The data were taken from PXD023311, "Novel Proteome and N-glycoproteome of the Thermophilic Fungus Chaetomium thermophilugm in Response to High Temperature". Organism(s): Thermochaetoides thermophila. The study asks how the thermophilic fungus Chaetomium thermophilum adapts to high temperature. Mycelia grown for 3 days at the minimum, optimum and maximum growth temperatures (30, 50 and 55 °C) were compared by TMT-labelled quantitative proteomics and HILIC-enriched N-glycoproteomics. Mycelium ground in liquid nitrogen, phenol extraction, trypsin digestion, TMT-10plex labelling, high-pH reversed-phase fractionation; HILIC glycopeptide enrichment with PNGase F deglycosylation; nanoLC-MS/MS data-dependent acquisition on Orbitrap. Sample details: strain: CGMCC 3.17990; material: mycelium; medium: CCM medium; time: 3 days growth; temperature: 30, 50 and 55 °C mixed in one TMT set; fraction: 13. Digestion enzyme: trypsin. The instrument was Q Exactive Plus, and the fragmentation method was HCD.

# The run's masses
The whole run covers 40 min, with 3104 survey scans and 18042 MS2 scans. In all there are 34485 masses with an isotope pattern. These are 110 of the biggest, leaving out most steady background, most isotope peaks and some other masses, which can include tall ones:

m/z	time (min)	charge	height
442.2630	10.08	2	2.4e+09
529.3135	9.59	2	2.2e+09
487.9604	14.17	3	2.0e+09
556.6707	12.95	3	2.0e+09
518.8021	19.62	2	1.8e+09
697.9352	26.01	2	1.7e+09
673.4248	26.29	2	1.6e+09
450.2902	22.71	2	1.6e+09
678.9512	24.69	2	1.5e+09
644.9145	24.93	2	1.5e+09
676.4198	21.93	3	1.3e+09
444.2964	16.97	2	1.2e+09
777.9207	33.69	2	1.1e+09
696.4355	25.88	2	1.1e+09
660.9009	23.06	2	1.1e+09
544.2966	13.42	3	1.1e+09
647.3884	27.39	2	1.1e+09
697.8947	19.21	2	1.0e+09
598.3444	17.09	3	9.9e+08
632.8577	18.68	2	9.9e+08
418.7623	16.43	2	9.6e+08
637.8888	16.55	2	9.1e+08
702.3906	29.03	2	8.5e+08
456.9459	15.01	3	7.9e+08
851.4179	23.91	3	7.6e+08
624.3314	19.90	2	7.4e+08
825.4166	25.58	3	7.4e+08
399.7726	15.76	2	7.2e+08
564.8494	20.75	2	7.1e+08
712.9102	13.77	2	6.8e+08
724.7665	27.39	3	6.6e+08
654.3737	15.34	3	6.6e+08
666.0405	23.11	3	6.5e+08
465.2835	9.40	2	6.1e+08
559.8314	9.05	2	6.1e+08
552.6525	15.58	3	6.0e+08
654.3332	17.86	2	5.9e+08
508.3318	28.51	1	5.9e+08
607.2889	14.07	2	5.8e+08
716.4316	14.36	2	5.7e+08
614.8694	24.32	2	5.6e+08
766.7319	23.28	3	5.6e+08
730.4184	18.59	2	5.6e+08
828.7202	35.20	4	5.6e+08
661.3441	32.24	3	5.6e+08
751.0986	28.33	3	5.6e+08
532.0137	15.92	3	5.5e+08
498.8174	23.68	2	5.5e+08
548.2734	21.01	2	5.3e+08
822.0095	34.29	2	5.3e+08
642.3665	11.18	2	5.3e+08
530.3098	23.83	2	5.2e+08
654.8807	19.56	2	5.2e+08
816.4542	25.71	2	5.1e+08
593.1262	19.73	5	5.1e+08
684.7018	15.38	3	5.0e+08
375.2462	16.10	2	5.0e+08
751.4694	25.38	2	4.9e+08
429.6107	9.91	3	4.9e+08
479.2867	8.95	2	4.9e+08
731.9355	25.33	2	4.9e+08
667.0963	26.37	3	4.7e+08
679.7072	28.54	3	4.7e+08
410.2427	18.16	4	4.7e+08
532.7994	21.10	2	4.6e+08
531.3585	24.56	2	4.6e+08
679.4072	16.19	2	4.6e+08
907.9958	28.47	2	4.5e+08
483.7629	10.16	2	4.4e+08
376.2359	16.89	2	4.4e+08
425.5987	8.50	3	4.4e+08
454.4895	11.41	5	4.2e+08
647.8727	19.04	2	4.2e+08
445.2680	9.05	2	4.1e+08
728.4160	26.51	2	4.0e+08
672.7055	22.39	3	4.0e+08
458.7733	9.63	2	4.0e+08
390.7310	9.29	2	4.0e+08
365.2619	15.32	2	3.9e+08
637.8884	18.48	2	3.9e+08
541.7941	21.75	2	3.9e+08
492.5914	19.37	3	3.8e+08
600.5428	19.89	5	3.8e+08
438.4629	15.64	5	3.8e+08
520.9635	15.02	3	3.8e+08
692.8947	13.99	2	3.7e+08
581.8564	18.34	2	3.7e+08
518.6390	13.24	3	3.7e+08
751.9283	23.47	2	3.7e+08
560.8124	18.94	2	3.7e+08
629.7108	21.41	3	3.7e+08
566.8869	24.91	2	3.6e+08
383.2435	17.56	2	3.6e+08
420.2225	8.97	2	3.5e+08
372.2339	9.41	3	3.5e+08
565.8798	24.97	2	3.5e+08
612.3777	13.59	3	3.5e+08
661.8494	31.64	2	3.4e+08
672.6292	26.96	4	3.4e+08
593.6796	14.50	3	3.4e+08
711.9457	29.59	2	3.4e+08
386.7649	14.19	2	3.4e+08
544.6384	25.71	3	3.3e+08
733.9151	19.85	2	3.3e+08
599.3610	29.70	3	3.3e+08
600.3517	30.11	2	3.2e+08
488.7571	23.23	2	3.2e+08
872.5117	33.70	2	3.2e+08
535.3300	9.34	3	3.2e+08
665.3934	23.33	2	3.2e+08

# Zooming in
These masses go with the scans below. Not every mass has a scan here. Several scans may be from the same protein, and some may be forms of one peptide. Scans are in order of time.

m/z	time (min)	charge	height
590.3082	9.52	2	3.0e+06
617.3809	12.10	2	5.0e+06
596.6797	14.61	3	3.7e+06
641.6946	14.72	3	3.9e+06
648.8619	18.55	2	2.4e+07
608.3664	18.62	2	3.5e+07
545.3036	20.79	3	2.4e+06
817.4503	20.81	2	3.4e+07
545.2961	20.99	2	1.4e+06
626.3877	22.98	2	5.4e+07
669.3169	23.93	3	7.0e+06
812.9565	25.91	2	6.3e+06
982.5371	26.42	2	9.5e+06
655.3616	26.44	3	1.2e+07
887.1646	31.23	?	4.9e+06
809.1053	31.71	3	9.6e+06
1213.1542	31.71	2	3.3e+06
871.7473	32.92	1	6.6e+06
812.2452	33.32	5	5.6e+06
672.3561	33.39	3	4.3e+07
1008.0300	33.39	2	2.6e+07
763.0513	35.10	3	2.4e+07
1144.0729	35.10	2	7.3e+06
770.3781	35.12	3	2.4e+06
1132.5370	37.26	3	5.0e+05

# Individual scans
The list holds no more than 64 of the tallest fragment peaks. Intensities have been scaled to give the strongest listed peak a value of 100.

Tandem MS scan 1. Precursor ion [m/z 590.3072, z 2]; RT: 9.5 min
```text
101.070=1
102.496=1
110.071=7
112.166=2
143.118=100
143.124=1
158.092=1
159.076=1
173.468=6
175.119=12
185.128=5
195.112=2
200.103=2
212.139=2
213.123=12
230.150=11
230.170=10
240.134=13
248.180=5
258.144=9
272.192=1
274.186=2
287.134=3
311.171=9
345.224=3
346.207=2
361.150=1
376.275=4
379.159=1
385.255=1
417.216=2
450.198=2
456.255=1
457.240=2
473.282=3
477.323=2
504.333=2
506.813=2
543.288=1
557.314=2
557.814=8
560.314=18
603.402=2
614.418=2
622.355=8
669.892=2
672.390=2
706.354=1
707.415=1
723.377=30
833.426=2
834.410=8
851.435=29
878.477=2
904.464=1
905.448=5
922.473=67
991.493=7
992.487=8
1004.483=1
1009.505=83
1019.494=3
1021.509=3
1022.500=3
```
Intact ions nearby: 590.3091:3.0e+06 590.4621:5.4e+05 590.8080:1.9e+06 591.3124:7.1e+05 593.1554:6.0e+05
First choice: no peptide assigned

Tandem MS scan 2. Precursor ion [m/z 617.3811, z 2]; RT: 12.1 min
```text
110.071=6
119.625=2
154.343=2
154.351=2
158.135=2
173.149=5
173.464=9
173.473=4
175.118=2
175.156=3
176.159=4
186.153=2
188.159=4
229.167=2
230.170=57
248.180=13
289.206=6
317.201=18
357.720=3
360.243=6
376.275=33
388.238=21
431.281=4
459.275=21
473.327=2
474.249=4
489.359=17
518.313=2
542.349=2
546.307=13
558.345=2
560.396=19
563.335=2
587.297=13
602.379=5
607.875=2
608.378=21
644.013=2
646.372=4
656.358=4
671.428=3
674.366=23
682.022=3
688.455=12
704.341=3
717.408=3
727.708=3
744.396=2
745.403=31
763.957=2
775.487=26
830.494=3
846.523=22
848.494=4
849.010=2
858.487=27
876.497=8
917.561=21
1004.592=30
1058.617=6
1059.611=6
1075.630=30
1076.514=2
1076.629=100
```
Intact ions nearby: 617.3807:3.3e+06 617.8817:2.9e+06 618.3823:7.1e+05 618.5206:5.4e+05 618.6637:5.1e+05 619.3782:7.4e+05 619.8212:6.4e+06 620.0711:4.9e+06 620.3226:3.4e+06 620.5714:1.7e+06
First choice: [+229.1629]-SAASQALK[+229.1629] [very strong, 99%]
Protein: Grh/CP2 DB domain-containing protein (CTHT_0017400, G0S2J0, Chaetomium thermophilum)
Fragment matches:
230.170,tag ion
289.206,a1
317.201,b1
360.243,a2
376.275,y1
388.238,b2
431.281,a3
459.275,b3
489.359,y2
518.313,a4
546.307,b4
560.396,y3
608.378,precursor-H2O++
646.372,a5
656.358,b5-H2O
671.428,y4-NH3
674.366,b5
688.455,y4
717.408,a6
745.403,b6
775.487,y5
830.494,a7
846.523,y6
858.487,b7
917.561,y7

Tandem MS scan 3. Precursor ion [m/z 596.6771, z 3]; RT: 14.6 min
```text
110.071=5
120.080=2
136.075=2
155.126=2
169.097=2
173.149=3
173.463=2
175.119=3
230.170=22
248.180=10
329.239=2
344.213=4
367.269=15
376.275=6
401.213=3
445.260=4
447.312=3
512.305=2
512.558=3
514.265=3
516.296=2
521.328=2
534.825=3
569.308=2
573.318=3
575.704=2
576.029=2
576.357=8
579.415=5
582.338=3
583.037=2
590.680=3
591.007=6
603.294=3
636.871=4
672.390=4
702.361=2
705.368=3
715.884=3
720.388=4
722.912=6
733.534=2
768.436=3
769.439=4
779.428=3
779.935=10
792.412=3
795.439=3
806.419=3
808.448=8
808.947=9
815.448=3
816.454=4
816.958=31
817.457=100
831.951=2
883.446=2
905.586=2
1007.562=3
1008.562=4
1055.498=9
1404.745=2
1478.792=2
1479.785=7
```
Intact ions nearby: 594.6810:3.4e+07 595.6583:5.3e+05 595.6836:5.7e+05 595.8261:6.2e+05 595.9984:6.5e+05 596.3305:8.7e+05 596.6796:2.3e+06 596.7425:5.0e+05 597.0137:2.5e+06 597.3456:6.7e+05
First choice: [+229.1629]-NTAGFYGDK[+229.1629]K[+229.1629] [very strong, 99%]
Protein: Short chain dehydrogenase-like protein (CTHT_0014840, G0S1U4, Chaetomium thermophilum)
Fragment matches:
120.080,imm(F)
136.075,imm(Y)
230.170,tag ion
344.213,b1
367.269,y2++
376.275,y1
445.260,b2
516.296,b3
534.825,y5++
573.318,b4
590.680,precursor-H2O+++
591.007,precursor-NH3+++
636.871,y7++
672.390,y8++
720.388,b5
722.912,y9++
733.534,y2
883.446,b6
905.586,y4
1055.498,b8

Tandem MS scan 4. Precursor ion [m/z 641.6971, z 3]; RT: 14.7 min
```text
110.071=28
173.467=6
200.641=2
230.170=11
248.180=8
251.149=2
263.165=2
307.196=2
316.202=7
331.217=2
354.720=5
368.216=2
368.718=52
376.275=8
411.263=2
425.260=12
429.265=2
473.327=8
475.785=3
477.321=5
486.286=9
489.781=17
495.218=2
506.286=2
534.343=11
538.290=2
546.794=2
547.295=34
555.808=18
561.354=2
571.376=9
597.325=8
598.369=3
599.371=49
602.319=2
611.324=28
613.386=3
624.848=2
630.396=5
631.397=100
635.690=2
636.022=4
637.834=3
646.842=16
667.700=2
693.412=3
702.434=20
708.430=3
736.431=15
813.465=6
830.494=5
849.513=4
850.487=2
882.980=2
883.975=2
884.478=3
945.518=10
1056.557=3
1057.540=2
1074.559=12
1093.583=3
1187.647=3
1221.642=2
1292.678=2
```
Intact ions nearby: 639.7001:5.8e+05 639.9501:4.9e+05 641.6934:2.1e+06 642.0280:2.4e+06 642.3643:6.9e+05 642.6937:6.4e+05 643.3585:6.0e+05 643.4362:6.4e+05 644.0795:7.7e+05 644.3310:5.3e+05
First choice: [+229.1629]-GAAGIHIEDQAPGTK[+229.1629] [strong, 90%]
Protein: Isocitrate lyase (CTHT_0062350, G0SE42, Chaetomium thermophilum)
Fragment matches:
110.071,imm(H)
230.170,tag ion
251.149,internal IH
307.196,y4-H2O++
316.202,y4++
368.718,b6++
376.275,y1
425.260,b7++
429.265,b3
477.321,y2
486.286,b4
489.781,b8++
495.218,internal HIED
534.343,y3
538.290,b9-H2O++
547.295,b9++
571.376,a5
599.371,b5
602.319,b10-H2O++
611.324,b10++
613.386,y4-H2O
631.397,y4
635.690,precursor-H2O+++
636.022,precursor-NH3+++
637.834,b11-H2O++
646.842,b11++
702.434,y5
708.430,a6
736.431,b6
813.465,y6-NH3
830.494,y6
849.513,b7
945.518,y7
1056.557,y8-H2O
1057.540,y8-NH3
1074.559,y8
1093.583,b9
1187.647,y9
1221.642,b10
1292.678,b11

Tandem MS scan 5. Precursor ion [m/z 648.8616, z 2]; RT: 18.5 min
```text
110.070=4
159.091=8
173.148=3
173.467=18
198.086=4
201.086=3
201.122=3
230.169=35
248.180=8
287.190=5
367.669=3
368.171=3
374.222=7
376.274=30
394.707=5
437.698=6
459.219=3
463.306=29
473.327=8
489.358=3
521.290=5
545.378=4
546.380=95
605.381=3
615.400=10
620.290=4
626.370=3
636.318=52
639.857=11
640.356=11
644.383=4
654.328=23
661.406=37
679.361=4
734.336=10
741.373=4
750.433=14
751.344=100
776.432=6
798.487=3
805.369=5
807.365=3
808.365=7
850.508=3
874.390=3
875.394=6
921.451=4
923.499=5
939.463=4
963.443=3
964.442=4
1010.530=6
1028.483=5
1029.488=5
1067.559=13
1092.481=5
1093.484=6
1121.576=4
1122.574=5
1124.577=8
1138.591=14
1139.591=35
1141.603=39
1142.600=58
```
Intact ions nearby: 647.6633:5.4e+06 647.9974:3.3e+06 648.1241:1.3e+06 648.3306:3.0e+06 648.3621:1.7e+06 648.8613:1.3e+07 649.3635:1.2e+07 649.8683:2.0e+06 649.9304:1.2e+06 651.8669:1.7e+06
First choice: [+229.1629]-GSFDN[+0.9840]GLK[+229.1629] [very strong, 99%]
Protein: Succinate--CoA ligase [ADP-forming] subunit beta, mitochondrial (CTHT_0005390, G0RY46, Chaetomium thermophilum)
Fragment matches:
230.169,tag ion
287.190,b1
374.222,b2
376.274,y1
489.358,y2
521.290,b3
546.380,y3
636.318,b4
639.857,precursor-H2O++
640.356,precursor-H2O++ isotope
644.383,y4-NH3
661.406,y4
751.344,b5
776.432,y5
808.365,b6
921.451,b7
923.499,y6
1010.530,y7

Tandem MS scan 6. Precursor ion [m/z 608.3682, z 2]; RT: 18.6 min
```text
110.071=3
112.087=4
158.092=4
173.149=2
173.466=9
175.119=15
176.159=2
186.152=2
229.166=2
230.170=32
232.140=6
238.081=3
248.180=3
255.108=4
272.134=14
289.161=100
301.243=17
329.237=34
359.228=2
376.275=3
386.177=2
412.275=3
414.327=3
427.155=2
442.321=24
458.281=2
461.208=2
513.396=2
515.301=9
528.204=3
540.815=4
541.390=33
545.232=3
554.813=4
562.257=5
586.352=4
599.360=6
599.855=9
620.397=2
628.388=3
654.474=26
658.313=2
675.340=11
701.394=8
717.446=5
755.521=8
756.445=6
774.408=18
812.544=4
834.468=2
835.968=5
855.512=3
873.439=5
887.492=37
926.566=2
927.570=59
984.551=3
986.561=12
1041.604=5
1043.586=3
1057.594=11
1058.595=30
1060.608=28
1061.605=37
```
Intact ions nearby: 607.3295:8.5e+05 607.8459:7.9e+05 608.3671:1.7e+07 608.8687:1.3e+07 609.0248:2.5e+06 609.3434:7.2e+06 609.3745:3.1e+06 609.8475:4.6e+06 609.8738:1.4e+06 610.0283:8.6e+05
First choice: [+229.1629]-VIVITGDNR [very strong, 99%]
Protein: Calcium-transporting ATPase (CTHT_0054200, G0SBN4, Chaetomium thermophilum)
Fragment matches:
112.087,imm(R-NH3)
158.092,y1-NH3
175.119,y1
230.170,tag ion
272.134,y2-NH3
289.161,y2
301.243,a1
329.237,b1
386.177,y3-H2O
414.327,a2
442.321,b2
461.208,y4
513.396,a3
541.390,b3
545.232,y5-NH3
562.257,y5
599.360,precursor-H2O++
599.855,precursor-NH3++
654.474,b4
658.313,y6-NH3
675.340,y6
755.521,b5
774.408,y7
812.544,b6
887.492,y8
927.570,b7
1041.604,b8

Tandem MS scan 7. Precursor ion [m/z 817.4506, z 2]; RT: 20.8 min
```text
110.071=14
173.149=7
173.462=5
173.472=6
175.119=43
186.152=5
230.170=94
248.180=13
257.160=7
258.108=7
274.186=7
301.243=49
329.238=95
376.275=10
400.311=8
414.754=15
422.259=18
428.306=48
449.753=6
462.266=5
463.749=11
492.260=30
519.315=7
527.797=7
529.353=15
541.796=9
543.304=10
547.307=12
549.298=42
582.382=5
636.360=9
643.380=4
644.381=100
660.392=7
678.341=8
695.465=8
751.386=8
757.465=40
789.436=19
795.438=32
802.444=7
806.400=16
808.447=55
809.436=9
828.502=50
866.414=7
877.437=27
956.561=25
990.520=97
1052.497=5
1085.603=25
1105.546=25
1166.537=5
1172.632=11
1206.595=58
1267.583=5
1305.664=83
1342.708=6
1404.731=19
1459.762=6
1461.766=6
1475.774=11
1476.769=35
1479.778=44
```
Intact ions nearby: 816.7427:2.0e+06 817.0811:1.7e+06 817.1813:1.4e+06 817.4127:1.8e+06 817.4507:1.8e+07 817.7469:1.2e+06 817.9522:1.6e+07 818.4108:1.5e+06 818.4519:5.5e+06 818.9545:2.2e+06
First choice: [+229.1629]-VVTDLAQESSTVR [very strong, 99%]
Protein: Calcium-transporting ATPase (CTHT_0054200, G0SBN4, Chaetomium thermophilum)
Fragment matches:
175.119,y1
230.170,tag ion
257.160,y2-NH3
258.108,internal QE
274.186,y2
301.243,a1
329.238,b1
400.311,a2
428.306,b2
462.266,y4
529.353,b3
549.298,y5
644.381,b4
678.341,y6
757.465,b5
806.400,y7
808.447,precursor-H2O++
828.502,b6
877.437,y8
956.561,b7
990.520,y9
1085.603,b8
1105.546,y10
1172.632,b9
1206.595,y11
1305.664,y12
1342.708,b11-H2O

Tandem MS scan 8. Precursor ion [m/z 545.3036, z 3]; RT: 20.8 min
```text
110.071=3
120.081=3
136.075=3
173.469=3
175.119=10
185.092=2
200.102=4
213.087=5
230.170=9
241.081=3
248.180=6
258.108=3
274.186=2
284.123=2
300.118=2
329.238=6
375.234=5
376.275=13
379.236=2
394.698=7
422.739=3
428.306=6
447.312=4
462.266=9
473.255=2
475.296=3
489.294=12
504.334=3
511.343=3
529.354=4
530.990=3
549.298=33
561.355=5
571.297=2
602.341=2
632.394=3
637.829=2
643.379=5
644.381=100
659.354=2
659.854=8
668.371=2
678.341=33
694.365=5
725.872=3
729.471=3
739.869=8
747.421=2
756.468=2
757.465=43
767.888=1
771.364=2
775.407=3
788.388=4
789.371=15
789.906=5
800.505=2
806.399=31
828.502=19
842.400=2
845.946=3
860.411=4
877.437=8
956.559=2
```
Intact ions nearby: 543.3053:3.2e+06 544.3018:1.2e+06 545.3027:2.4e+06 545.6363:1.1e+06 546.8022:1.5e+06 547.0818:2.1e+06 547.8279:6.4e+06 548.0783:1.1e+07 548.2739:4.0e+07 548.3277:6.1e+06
Same neutral mass as scan 7, at another charge and at about the same time. The peaks in common include that scan's b7, y1, y2, y4, y5, y6, y7 and y8.
First choice: [+229.1629]-VVTDLAQESSTVR [very strong, 99%]
Protein: Calcium-transporting ATPase (CTHT_0054200, G0SBN4, Chaetomium thermophilum)
Fragment matches:
175.119,y1
200.102,internal AQ
230.170,tag ion
258.108,internal QE
274.186,y2
329.238,b1
375.234,y3
394.698,y7-H2O++
428.306,b2
462.266,y4
511.343,b3-H2O
529.354,b3
549.298,y5
644.381,b4
678.341,y6
729.471,a5
757.465,b5
788.388,y7-H2O
789.371,y7-NH3
800.505,a6
806.399,y7
828.502,b6
860.411,y8-NH3
877.437,y8
956.559,b7

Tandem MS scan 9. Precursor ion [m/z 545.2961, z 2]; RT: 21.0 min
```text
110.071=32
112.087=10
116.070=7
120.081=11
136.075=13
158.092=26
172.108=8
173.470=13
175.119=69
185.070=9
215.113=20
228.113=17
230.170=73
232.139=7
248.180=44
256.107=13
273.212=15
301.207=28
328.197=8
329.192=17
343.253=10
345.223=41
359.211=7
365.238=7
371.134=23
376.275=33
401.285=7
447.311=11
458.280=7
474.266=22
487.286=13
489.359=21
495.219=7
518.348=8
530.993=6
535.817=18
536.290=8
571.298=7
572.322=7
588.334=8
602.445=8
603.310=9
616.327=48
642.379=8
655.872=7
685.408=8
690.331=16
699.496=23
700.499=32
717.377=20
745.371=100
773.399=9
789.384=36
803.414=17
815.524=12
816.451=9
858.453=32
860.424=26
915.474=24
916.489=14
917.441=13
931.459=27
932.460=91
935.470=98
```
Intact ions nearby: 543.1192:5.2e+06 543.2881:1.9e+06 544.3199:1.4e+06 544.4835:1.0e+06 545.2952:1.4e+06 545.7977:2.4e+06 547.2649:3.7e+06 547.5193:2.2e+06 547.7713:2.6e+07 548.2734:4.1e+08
First choice: [+229.1629]-AWEELGR [very strong, 99%]
Protein: Uncharacterized protein (CTHT_0014170, G0S1M8, Chaetomium thermophilum)
Fragment matches:
112.087,imm(R-NH3)
158.092,y1-NH3
175.119,y1
215.113,y2-NH3
230.170,tag ion
232.139,y2
273.212,a1
301.207,b1
328.197,y3-NH3
345.223,y3
474.266,y4
487.286,b2
536.290,precursor-H2O++
588.334,a3
603.310,y5
616.327,b3
717.377,a4
745.371,b4
789.384,y6
858.453,b5
915.474,b6

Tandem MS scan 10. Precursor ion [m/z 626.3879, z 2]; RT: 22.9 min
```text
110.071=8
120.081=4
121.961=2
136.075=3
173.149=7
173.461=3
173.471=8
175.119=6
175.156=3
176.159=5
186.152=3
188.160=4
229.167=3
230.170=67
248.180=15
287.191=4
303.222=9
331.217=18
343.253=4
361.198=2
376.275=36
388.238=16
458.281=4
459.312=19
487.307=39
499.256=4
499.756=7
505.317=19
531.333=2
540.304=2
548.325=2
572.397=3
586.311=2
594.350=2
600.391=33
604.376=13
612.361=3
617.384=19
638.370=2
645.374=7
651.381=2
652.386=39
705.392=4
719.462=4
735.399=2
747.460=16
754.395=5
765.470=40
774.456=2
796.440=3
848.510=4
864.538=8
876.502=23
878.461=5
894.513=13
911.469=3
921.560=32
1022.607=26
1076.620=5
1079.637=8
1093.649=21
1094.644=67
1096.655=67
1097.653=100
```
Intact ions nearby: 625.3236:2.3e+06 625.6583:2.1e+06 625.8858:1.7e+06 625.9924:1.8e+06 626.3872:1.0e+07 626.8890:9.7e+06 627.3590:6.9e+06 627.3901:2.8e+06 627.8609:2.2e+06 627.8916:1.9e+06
First choice: [+229.1629]-TGVLFEK[+229.1629] [very strong, 99%]
Protein: Pre-mRNA-processing factor 19 (CTHT_0072540, G0SFY0, Chaetomium thermophilum)
Fragment matches:
120.081,imm(F)
230.170,tag ion
303.222,a1
331.217,b1
376.275,y1
388.238,b2
459.312,a3
487.307,b3
505.317,y2
572.397,a4
600.391,b4
617.384,precursor-H2O++
652.386,y3
719.462,a5
747.460,b5
765.470,y4
848.510,a6
864.538,y5
876.502,b6
921.560,y6

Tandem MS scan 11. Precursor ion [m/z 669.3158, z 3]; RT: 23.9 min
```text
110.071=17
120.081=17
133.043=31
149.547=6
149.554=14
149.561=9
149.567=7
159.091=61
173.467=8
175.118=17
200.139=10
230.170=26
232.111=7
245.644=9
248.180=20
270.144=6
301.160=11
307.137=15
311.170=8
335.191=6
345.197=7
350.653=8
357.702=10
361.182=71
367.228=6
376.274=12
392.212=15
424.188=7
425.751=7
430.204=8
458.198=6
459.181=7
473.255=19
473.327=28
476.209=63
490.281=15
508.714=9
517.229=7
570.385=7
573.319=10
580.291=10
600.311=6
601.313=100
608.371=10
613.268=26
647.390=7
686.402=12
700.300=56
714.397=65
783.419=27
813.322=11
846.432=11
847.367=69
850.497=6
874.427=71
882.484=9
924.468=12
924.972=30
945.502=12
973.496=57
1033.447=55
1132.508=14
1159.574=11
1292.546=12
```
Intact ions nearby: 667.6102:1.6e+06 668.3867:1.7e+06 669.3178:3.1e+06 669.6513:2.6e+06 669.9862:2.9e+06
First choice: [+229.1629]-DQQIC[+57.0215]VWFSHN[+0.9840]GER [very strong, 99%]
Protein: Eukaryotic translation initiation factor 3 subunit I (TIF34, G0S9H3, Chaetomium thermophilum)
Fragment matches:
110.071,imm(H)
120.081,imm(F)
133.043,imm(C(cam))
159.091,imm(W)
175.118,y1
230.170,tag ion
307.137,y5++
345.197,b1
350.653,y6++
361.182,y3
424.188,y7++
458.198,y4-H2O
459.181,y4-NH3
473.255,b2
476.209,y4
508.714,y8-NH3++
517.229,y8++
573.319,a3
601.313,b3
613.268,y5
686.402,a4
700.300,y6
714.397,b4
846.432,a5
847.367,y7
874.427,b5
945.502,a6
973.496,b6
1033.447,y8
1132.508,y9
1159.574,b7
1292.546,y10

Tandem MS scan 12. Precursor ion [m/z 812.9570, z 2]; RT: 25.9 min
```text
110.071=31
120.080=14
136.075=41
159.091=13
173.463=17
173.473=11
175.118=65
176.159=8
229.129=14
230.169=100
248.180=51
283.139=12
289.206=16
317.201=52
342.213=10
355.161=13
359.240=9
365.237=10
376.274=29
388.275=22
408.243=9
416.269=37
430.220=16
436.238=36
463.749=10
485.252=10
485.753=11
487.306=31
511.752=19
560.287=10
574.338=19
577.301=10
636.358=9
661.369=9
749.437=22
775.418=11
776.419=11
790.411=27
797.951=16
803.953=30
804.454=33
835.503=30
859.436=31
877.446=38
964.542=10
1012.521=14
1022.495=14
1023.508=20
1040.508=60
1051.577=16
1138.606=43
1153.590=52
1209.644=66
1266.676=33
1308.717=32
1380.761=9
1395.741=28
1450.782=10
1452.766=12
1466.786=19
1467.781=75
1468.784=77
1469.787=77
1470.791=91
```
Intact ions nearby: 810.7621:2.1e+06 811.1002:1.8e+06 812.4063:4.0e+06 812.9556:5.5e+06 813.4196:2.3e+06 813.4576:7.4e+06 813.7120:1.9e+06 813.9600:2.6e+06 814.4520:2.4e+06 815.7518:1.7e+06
First choice: [+229.1629]-SVASSESYLLLAR [very strong, 99%]
Protein: Mitochondrial adapter protein MCP1 transmembrane domain-containing protein (CTHT_0011170, G0S0T5, Chaetomium thermophilum)
Fragment matches:
136.075,imm(Y)
175.118,y1
229.129,y2-NH3
230.169,tag ion
289.206,a1
317.201,b1
342.213,y3-NH3
359.240,y3
388.275,a2
416.269,b2
487.306,b3
574.338,b4
661.369,b5
790.411,b6
803.953,precursor-H2O++
804.454,precursor-H2O++ isotope
835.503,y7
859.436,b7-H2O
877.446,b7
964.542,y8
1022.495,b8-H2O
1040.508,b8
1051.577,y9
1138.606,y10
1153.590,b9
1209.644,y11
1266.676,b10
1308.717,y12
1450.782,b12

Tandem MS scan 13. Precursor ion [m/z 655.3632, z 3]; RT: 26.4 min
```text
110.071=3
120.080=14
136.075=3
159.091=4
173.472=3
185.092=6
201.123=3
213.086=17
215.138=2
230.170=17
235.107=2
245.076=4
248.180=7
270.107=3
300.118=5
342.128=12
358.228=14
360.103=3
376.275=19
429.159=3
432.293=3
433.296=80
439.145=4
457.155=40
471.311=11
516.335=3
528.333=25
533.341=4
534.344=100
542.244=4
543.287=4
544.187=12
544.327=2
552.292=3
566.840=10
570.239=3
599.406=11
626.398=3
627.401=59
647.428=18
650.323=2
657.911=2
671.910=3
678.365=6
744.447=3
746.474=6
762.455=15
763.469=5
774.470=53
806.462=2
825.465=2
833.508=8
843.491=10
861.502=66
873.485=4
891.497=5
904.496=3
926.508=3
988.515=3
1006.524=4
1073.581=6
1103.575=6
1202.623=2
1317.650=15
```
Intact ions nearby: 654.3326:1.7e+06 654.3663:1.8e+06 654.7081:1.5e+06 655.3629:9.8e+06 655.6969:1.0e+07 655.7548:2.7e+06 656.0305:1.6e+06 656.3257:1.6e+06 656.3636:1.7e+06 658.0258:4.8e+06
First choice: [+229.1629]-QIGVFSPDEDLTGK[+229.1629] [very strong, 99%]
Protein: Calcium-transporting ATPase (CTHT_0054200, G0SBN4, Chaetomium thermophilum)
Fragment matches:
120.080,imm(F)
185.092,internal SP
213.086,internal PD
215.138,internal LT
230.170,tag ion
235.107,internal FS
245.076,internal DE
300.118,internal SPD
342.128,internal PDE
358.228,b1
360.103,internal DED
376.275,y1
429.159,internal SPDE
433.296,y2
457.155,internal PDED
471.311,b2
516.335,y3-H2O
528.333,b3
534.344,y3
543.287,y8-H2O++
552.292,y8++
570.239,internal PDEDL
599.406,a4
627.401,b4
647.428,y4
744.447,y5-H2O
746.474,a5
762.455,y5
774.470,b5
833.508,a6
843.491,b6-H2O
861.502,b6
873.485,y6-H2O
891.497,y6
988.515,y7-H2O
1006.524,y7
1073.581,b8
1103.575,y8
1202.623,b9
1317.650,b10

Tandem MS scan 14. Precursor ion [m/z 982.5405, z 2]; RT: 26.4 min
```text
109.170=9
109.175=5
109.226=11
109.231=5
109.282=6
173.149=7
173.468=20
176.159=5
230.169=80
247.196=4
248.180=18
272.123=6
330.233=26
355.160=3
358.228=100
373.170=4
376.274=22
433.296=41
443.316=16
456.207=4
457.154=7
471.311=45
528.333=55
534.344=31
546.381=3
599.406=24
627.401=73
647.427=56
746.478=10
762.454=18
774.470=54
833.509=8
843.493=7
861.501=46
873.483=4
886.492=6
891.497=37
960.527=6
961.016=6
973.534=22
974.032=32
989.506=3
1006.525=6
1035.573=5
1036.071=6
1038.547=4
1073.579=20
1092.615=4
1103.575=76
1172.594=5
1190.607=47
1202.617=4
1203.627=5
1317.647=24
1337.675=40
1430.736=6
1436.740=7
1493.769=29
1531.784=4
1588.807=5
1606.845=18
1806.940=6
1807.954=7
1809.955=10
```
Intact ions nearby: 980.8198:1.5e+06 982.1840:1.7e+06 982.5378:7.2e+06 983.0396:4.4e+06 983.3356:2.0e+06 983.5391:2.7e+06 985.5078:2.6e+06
Same neutral mass as scan 13, at another charge and at about the same time. The peaks in common include that scan's y1, y2, y3, y4, y5, y6, y7 and y8.
First choice: [+229.1629]-QIGVFSPDEDLTGK[+229.1629] [very strong, 99%]
Protein: Calcium-transporting ATPase (CTHT_0054200, G0SBN4, Chaetomium thermophilum)
Fragment matches:
230.169,tag ion
330.233,a1
358.228,b1
376.274,y1
433.296,y2
443.316,a2
457.154,internal PDED
471.311,b2
528.333,b3
534.344,y3
599.406,a4
627.401,b4
647.427,y4
746.478,a5
762.454,y5
774.470,b5
833.509,a6
843.493,b6-H2O
861.501,b6
873.483,y6-H2O
891.497,y6
973.534,precursor-H2O++
974.032,precursor-NH3++
1006.525,y7
1073.579,b8
1103.575,y8
1172.594,y9-H2O
1190.607,y9
1202.617,b9
1203.627,b9 isotope
1317.647,b10
1337.675,y10
1430.736,b11
1436.740,y11
1493.769,y12
1531.784,b12
1588.807,b13
1606.845,y13

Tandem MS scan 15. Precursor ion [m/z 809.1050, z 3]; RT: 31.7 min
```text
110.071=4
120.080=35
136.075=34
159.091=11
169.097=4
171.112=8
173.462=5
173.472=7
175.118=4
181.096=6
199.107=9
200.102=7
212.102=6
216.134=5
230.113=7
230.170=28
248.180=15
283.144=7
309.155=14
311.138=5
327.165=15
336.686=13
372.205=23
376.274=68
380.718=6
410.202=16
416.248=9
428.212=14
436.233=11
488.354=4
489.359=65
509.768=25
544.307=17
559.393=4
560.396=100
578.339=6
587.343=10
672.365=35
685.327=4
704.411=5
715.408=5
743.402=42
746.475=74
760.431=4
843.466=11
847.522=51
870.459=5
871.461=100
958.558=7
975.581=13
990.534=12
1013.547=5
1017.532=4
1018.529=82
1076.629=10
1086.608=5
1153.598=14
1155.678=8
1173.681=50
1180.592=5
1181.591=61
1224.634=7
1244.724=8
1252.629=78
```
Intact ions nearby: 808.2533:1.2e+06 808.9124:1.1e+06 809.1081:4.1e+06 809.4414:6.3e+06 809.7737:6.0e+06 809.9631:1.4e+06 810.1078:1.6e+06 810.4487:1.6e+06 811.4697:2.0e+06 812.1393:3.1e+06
First choice: [+229.1629]-WQQAQFYAPTQTWALK[+229.1629] [very strong, 99%]
Protein: Dolichyl-diphosphooligosaccharide--protein glycosyltransferase subunit 1 (CTHT_0057180, G0SCG8, Chaetomium thermophilum)
Fragment matches:
120.080,imm(F)
136.075,imm(Y)
159.091,imm(W)
169.097,internal AP
171.112,internal PT-CO
181.096,internal PT-H2O
199.107,internal PT
200.102,internal QA
212.102,internal TQ-H2O
230.113,internal TQ
230.170,tag ion
283.144,internal FY-CO
309.155,internal PTQ-H2O
311.138,internal FY
327.165,internal PTQ
376.274,y1
416.248,b1
428.212,internal PTQT
489.359,y2
544.307,b2
560.396,y3
578.339,y8-H2O++
587.343,y8++
672.365,b3
685.327,internal PTQTWA
715.408,a4
743.402,b4
746.475,y4
843.466,a5
847.522,y5
871.461,b5
958.558,y6-NH3
975.581,y6
990.534,a6
1018.529,b6
1076.629,y7
1153.598,a7
1155.678,y8-H2O
1173.681,y8
1181.591,b7
1224.634,a8
1244.724,y9
1252.629,b8

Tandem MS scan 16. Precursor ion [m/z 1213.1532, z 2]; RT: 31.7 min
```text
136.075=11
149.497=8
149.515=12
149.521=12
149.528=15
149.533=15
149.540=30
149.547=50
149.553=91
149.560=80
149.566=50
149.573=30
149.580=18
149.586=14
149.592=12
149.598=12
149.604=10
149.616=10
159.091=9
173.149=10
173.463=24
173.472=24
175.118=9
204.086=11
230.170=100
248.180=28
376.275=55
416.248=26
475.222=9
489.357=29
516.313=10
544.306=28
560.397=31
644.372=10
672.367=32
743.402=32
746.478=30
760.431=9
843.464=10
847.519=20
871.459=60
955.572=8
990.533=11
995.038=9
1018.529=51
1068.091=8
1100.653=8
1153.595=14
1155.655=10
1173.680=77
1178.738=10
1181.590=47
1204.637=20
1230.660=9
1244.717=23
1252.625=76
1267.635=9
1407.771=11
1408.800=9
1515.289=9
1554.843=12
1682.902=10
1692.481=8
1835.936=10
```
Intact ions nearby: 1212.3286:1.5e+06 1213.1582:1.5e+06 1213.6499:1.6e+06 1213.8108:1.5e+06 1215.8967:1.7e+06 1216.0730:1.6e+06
The same neutral mass as scan 15, in a different charge state and at about the same time. Shared peaks include that scan's b8, y1, y2, y3, y4, y5, y8 and y9.
First choice: [+229.1629]-WQQAQFYAPTQTWALK[+229.1629] [very strong, 99%]
Protein: Dolichyl-diphosphooligosaccharide--protein glycosyltransferase subunit 1 (CTHT_0057180, G0SCG8, Chaetomium thermophilum)
Fragment matches:
136.075,imm(Y)
159.091,imm(W)
230.170,tag ion
376.275,y1
416.248,b1
489.357,y2
516.313,a2
544.306,b2
560.397,y3
644.372,a3
672.367,b3
743.402,b4
746.478,y4
843.464,a5
847.519,y5
871.459,b5
990.533,a6
1018.529,b6
1153.595,a7
1173.680,y8
1181.590,b7
1204.637,precursor-NH3++
1244.717,y9
1252.625,b8
1407.771,y10
1554.843,y11
1682.902,y12

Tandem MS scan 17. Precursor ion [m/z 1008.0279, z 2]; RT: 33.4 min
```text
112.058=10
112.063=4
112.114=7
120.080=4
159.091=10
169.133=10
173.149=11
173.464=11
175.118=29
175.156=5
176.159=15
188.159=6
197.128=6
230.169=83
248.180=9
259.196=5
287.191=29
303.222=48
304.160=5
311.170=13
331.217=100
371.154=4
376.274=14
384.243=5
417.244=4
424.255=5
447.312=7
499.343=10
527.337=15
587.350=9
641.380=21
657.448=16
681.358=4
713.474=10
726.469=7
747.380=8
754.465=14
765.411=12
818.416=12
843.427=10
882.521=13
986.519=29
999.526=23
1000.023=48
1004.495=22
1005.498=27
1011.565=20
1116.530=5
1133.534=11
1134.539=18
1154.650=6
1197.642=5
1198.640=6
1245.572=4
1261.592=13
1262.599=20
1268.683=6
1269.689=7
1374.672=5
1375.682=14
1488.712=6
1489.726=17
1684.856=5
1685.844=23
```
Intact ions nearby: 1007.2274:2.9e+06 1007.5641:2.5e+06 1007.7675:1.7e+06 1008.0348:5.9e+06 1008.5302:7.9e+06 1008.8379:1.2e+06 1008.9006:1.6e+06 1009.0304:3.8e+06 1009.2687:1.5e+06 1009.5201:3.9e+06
First choice: [+229.1629]-TPVNLQEWAC[+57.0215]GLIER [very strong, 99%]
Protein: MAP kinase kinase-like protein (CTHT_0051090, G0SDA6, Chaetomium thermophilum)
Fragment matches:
159.091,imm(W)
169.133,internal PV-CO
175.118,y1
197.128,internal PV
230.169,tag ion
303.222,a1
304.160,y2
311.170,internal PVN
331.217,b1
417.244,y3
424.255,internal PVNL
499.343,a3
527.337,b3
587.350,y5
641.380,b4
681.358,internal PVNLQE
726.469,a5
747.380,y6
754.465,b5
818.416,y7
882.521,b6
1004.495,y8
1005.498,y8 isotope
1011.565,b7
1133.534,y9
1197.642,b8
1198.640,b8 isotope
1261.592,y10
1268.683,b9
1269.689,b9 isotope
1374.672,y11
1488.712,y12
1684.856,y14

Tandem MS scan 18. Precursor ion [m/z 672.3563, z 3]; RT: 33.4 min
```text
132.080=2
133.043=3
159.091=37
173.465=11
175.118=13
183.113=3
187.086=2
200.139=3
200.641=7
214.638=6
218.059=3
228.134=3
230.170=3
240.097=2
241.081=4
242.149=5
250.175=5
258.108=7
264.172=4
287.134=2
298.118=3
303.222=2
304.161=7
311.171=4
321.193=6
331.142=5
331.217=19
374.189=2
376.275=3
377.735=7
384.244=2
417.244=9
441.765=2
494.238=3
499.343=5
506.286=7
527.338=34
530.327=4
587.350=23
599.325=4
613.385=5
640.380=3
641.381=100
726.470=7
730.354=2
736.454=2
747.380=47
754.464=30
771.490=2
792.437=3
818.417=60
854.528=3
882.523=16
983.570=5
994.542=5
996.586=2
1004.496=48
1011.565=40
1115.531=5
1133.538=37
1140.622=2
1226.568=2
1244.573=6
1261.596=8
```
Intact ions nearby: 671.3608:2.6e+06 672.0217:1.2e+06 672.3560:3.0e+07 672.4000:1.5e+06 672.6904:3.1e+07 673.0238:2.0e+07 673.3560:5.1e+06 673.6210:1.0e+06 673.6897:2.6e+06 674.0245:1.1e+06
The same neutral mass as scan 17, in a different charge state and at about the same time. The peaks in common include that scan's y2, y3, y5, y6, y7, y8, y9 and y10.
First choice: [+229.1629]-TPVNLQEWAC[+57.0215]GLIER [very strong, 99%]
Protein: MAP kinase kinase-like protein (CTHT_0051090, G0SDA6, Chaetomium thermophilum)
Fragment matches:
133.043,imm(C(cam))
159.091,imm(W)
175.118,y1
200.139,internal NL-CO
218.059,internal C[+57.0215]G
228.134,internal NL
230.170,tag ion
240.097,internal QE-H2O
242.149,internal LQ
258.108,internal QE
287.134,y2-NH3
303.222,a1
304.161,y2
311.171,internal PVN
331.142,internal C[+57.0215]GL
331.217,b1
417.244,y3
494.238,y8-NH3++
499.343,a3
527.338,b3
530.327,y4
587.350,y5
613.385,a4
641.381,b4
726.470,a5
730.354,y6-NH3
736.454,b5-H2O
747.380,y6
754.464,b5
818.417,y7
854.528,a6
882.523,b6
983.570,a7
994.542,b7-NH3
1004.496,y8
1011.565,b7
1115.531,y9-H2O
1133.538,y9
1244.573,y10-NH3
1261.596,y10

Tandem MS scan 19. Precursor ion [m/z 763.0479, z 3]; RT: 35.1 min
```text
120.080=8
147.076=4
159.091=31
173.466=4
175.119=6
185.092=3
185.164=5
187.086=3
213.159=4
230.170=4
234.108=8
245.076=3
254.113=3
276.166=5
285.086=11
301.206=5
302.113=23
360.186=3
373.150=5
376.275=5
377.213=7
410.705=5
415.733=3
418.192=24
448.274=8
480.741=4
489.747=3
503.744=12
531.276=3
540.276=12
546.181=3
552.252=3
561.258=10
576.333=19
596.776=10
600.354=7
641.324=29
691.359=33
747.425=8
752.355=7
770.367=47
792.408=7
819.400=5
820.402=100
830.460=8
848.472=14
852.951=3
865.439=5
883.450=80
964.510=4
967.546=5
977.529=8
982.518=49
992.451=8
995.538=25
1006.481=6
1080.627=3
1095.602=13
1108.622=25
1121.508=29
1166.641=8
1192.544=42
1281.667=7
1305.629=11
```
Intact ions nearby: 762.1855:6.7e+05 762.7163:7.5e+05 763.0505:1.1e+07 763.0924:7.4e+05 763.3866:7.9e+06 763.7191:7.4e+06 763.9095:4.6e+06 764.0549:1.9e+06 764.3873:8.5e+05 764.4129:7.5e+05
First choice: [+229.1629]-AFQDEWDALVLETYTTR [very strong, 99%]
Protein: Pre-mRNA-processing factor 19 (CTHT_0072540, G0SFY0, Chaetomium thermophilum)
Fragment matches:
120.080,imm(F)
159.091,imm(W)
175.119,y1
185.164,internal LV-CO
213.159,internal LV
230.170,tag ion
245.076,internal DE
276.166,y2
301.206,b1
302.113,internal WD
360.186,y3-NH3
373.150,internal WDA
377.213,y3
448.274,b2
540.276,y4
546.181,internal DEWD
576.333,b3
641.324,y5
691.359,b4
752.355,y6-H2O
770.367,y6
792.408,a5
820.402,b5
865.439,y7-H2O
883.450,y7
964.510,y8-H2O
982.518,y8
1006.481,b6
1095.602,y9
1121.508,b7
1166.641,y10
1192.544,b8
1281.667,y11
1305.629,b9

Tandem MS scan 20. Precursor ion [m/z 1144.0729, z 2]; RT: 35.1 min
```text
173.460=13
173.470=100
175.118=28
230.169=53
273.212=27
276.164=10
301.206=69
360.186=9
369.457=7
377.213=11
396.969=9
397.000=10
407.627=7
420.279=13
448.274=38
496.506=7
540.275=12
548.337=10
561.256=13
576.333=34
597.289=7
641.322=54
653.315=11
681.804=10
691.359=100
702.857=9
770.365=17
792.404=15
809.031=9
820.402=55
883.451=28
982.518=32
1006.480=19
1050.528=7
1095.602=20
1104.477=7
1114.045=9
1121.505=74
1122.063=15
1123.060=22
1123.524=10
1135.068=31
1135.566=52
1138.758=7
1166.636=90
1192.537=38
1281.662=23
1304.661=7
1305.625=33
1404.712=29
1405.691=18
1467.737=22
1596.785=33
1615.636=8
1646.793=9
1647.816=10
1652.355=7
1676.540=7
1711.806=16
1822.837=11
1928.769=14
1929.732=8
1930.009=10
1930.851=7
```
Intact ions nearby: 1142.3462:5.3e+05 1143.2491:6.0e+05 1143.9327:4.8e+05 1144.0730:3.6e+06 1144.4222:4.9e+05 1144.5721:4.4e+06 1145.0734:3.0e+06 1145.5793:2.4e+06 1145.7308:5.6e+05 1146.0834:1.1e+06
The same neutral mass as scan 19, at another charge and at about the same time. The peaks in common include that scan's y4, y5, y6, y7, y8, y9, y10 and y11.
First choice: [+229.1629]-AFQDEWDALVLETYTTR [very strong, 99%]
Protein: Pre-mRNA-processing factor 19 (CTHT_0072540, G0SFY0, Chaetomium thermophilum)
Fragment matches:
175.118,y1
230.169,tag ion
273.212,a1
276.164,y2
301.206,b1
360.186,y3-NH3
377.213,y3
420.279,a2
448.274,b2
540.275,y4
548.337,a3
576.333,b3
641.322,y5
691.359,b4
770.365,y6
792.404,a5
820.402,b5
883.451,y7
982.518,y8
1006.480,b6
1095.602,y9
1104.477,b7-NH3
1121.505,b7
1135.068,precursor-H2O++
1135.566,precursor-NH3++
1166.636,y10
1192.537,b8
1281.662,y11
1305.625,b9
1467.737,y12
1596.785,y13
1711.806,y14
1822.837,y15-NH3

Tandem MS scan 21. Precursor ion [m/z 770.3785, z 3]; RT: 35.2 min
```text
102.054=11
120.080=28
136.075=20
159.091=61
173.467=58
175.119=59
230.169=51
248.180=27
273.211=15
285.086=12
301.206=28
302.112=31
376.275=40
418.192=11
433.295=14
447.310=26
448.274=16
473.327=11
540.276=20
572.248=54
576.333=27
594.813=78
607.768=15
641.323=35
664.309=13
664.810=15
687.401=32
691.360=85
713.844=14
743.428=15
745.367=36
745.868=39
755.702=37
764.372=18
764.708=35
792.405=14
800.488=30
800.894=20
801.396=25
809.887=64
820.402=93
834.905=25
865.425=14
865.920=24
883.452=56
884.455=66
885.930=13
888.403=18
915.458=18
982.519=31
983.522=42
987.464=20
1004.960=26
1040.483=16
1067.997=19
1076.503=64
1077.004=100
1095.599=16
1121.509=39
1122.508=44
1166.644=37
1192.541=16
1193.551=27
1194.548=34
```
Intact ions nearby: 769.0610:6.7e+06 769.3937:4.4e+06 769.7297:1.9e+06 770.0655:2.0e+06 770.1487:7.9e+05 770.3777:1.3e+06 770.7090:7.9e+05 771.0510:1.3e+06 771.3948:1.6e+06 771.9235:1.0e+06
Relative to scan 20, this peptide measures about 21.98 Da heavier. Shared peaks include scan 20's b5, y1, y4, y5, y7, y8, y9 and y10.
First choice: [+229.1629]-AFQDEWDALVLETYTTR with a sodium ion in place of a proton (+21.982 Da) (unlocalised) [strong, 90%]
Protein: Pre-mRNA-processing factor 19 (CTHT_0072540, G0SFY0, Chaetomium thermophilum)
Fragment matches:
102.054,imm(E)
120.080,imm(F)
136.075,imm(Y)
159.091,imm(W)
175.119,y1
230.169,tag ion
273.211,a1
301.206,b1
448.274,b2
540.276,y4
576.333,b3
641.323,y5
691.360,b4
745.367,y12++
745.868,y12++ isotope
764.372,precursor-H2O+++
764.708,precursor-NH3+++
792.405,a5
809.887,y13++
820.402,b5
883.452,y7
982.519,y8
1004.960,y16++
1095.599,y9
1166.644,y10

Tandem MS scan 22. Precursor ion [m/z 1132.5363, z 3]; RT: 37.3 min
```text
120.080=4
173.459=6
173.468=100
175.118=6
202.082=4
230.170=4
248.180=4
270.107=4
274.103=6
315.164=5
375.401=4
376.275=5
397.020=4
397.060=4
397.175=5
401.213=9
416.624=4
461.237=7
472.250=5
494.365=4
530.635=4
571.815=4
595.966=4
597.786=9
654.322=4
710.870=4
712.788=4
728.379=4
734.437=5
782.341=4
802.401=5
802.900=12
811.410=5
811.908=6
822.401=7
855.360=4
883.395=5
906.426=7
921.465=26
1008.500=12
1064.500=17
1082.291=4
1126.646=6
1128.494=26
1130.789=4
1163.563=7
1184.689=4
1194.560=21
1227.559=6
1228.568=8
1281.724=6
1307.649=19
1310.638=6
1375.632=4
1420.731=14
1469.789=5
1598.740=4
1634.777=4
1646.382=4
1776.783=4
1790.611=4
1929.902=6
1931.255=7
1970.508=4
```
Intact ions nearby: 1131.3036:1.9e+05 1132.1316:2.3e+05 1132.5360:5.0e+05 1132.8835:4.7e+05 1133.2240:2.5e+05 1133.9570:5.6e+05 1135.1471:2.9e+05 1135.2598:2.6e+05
First choice: [+229.1629]-LC[+57.0215]DFGVSGELINSIADTFVGTSTYM[+15.9949]APER [strong, 90%]
Protein: MAP kinase kinase-like protein (CTHT_0051090, G0SDA6, Chaetomium thermophilum)
Fragment matches:
120.080,imm(F)
175.118,y1
230.170,tag ion
274.103,internal SGE
315.164,internal INS
401.213,y3
472.250,y4
782.341,y6
822.401,b5
883.395,y7
906.426,y8-CH4SO
921.465,b6
1008.500,b7
1064.500,y10-CH4SO
1128.494,y10
1163.563,y11-CH4SO
1194.560,b9
1227.559,y11
1228.568,y11 isotope
1307.649,b10
1310.638,y12-CH4SO
1420.731,b11

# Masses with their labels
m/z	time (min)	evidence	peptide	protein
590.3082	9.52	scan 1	not assigned	-
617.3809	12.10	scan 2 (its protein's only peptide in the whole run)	[+229.1629]-SAASQALK[+229.1629]	Grh/CP2 DB domain-containing protein (G0S2J0) (rests on one peptide)
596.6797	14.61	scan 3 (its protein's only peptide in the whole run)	[+229.1629]-NTAGFYGDK[+229.1629]K[+229.1629]	Short chain dehydrogenase-like protein (G0S1U4) (rests on one peptide)
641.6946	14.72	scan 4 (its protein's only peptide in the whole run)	[+229.1629]-GAAGIHIEDQAPGTK[+229.1629]	Isocitrate lyase (G0SE42) (rests on one peptide)
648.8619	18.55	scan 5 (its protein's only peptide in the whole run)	[+229.1629]-GSFDN[+0.9840]GLK[+229.1629]	Succinate--CoA ligase [ADP-forming] subunit beta, mitochondrial (G0RY46) (rests on one peptide)
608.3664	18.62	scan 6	[+229.1629]-VIVITGDNR	Calcium-transporting ATPase (G0SBN4)
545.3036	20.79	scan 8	[+229.1629]-VVTDLAQESSTVR	Calcium-transporting ATPase (G0SBN4)
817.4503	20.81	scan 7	[+229.1629]-VVTDLAQESSTVR	Calcium-transporting ATPase (G0SBN4)
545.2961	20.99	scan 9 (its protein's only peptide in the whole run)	[+229.1629]-AWEELGR	Uncharacterized protein (G0S1M8) (rests on one peptide)
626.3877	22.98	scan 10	[+229.1629]-TGVLFEK[+229.1629]	Pre-mRNA-processing factor 19 (G0SFY0)
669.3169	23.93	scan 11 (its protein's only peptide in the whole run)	[+229.1629]-DQQIC[+57.0215]VWFSHN[+0.9840]GER	TIF34 (rests on one peptide)
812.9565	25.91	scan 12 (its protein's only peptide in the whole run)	[+229.1629]-SVASSESYLLLAR	Mitochondrial adapter protein MCP1 transmembrane domain-containing protein (G0S0T5) (rests on one peptide)
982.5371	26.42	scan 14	[+229.1629]-QIGVFSPDEDLTGK[+229.1629]	Calcium-transporting ATPase (G0SBN4)
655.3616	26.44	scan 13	[+229.1629]-QIGVFSPDEDLTGK[+229.1629]	Calcium-transporting ATPase (G0SBN4)
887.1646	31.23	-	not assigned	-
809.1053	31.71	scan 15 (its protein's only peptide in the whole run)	[+229.1629]-WQQAQFYAPTQTWALK[+229.1629]	Dolichyl-diphosphooligosaccharide--protein glycosyltransferase subunit 1 (G0SCG8) (rests on one peptide)
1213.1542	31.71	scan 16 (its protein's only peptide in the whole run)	[+229.1629]-WQQAQFYAPTQTWALK[+229.1629]	Dolichyl-diphosphooligosaccharide--protein glycosyltransferase subunit 1 (G0SCG8) (rests on one peptide)
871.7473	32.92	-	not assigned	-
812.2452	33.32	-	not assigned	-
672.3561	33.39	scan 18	[+229.1629]-TPVNLQEWAC[+57.0215]GLIER	MAP kinase kinase-like protein (G0SDA6)
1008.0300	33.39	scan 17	[+229.1629]-TPVNLQEWAC[+57.0215]GLIER	MAP kinase kinase-like protein (G0SDA6)
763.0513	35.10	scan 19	[+229.1629]-AFQDEWDALVLETYTTR	Pre-mRNA-processing factor 19 (G0SFY0)
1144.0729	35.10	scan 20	[+229.1629]-AFQDEWDALVLETYTTR	Pre-mRNA-processing factor 19 (G0SFY0)
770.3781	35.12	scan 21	[+229.1629]-AFQDEWDALVLETYTTR, carrying a sodium ion in place of a proton (+21.982 Da) at an undetermined site	Pre-mRNA-processing factor 19 (G0SFY0)
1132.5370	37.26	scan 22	[+229.1629]-LC[+57.0215]DFGVSGELINSIADTFVGTSTYM[+15.9949]APER	MAP kinase kinase-like protein (G0SDA6)

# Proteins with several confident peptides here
- Scans 6, 7, 8, 13 and 14: 3 peptides of Calcium-transporting ATPase (CTHT_0054200, G0SBN4, Chaetomium thermophilum). These scans cover residues 395-407, 610-618 and 627-640 of its 995 residues.
- Scans 10, 19, 20 and 21: 2 peptides of Pre-mRNA-processing factor 19 (CTHT_0072540, G0SFY0, Chaetomium thermophilum). These scans cover residues 19-25 and 77-93 of its 480 residues.
- Scans 17, 18 and 22: 2 peptides of MAP kinase kinase-like protein (CTHT_0051090, G0SDA6, Chaetomium thermophilum). These scans cover residues 191-219 and 323-337 of its 484 residues.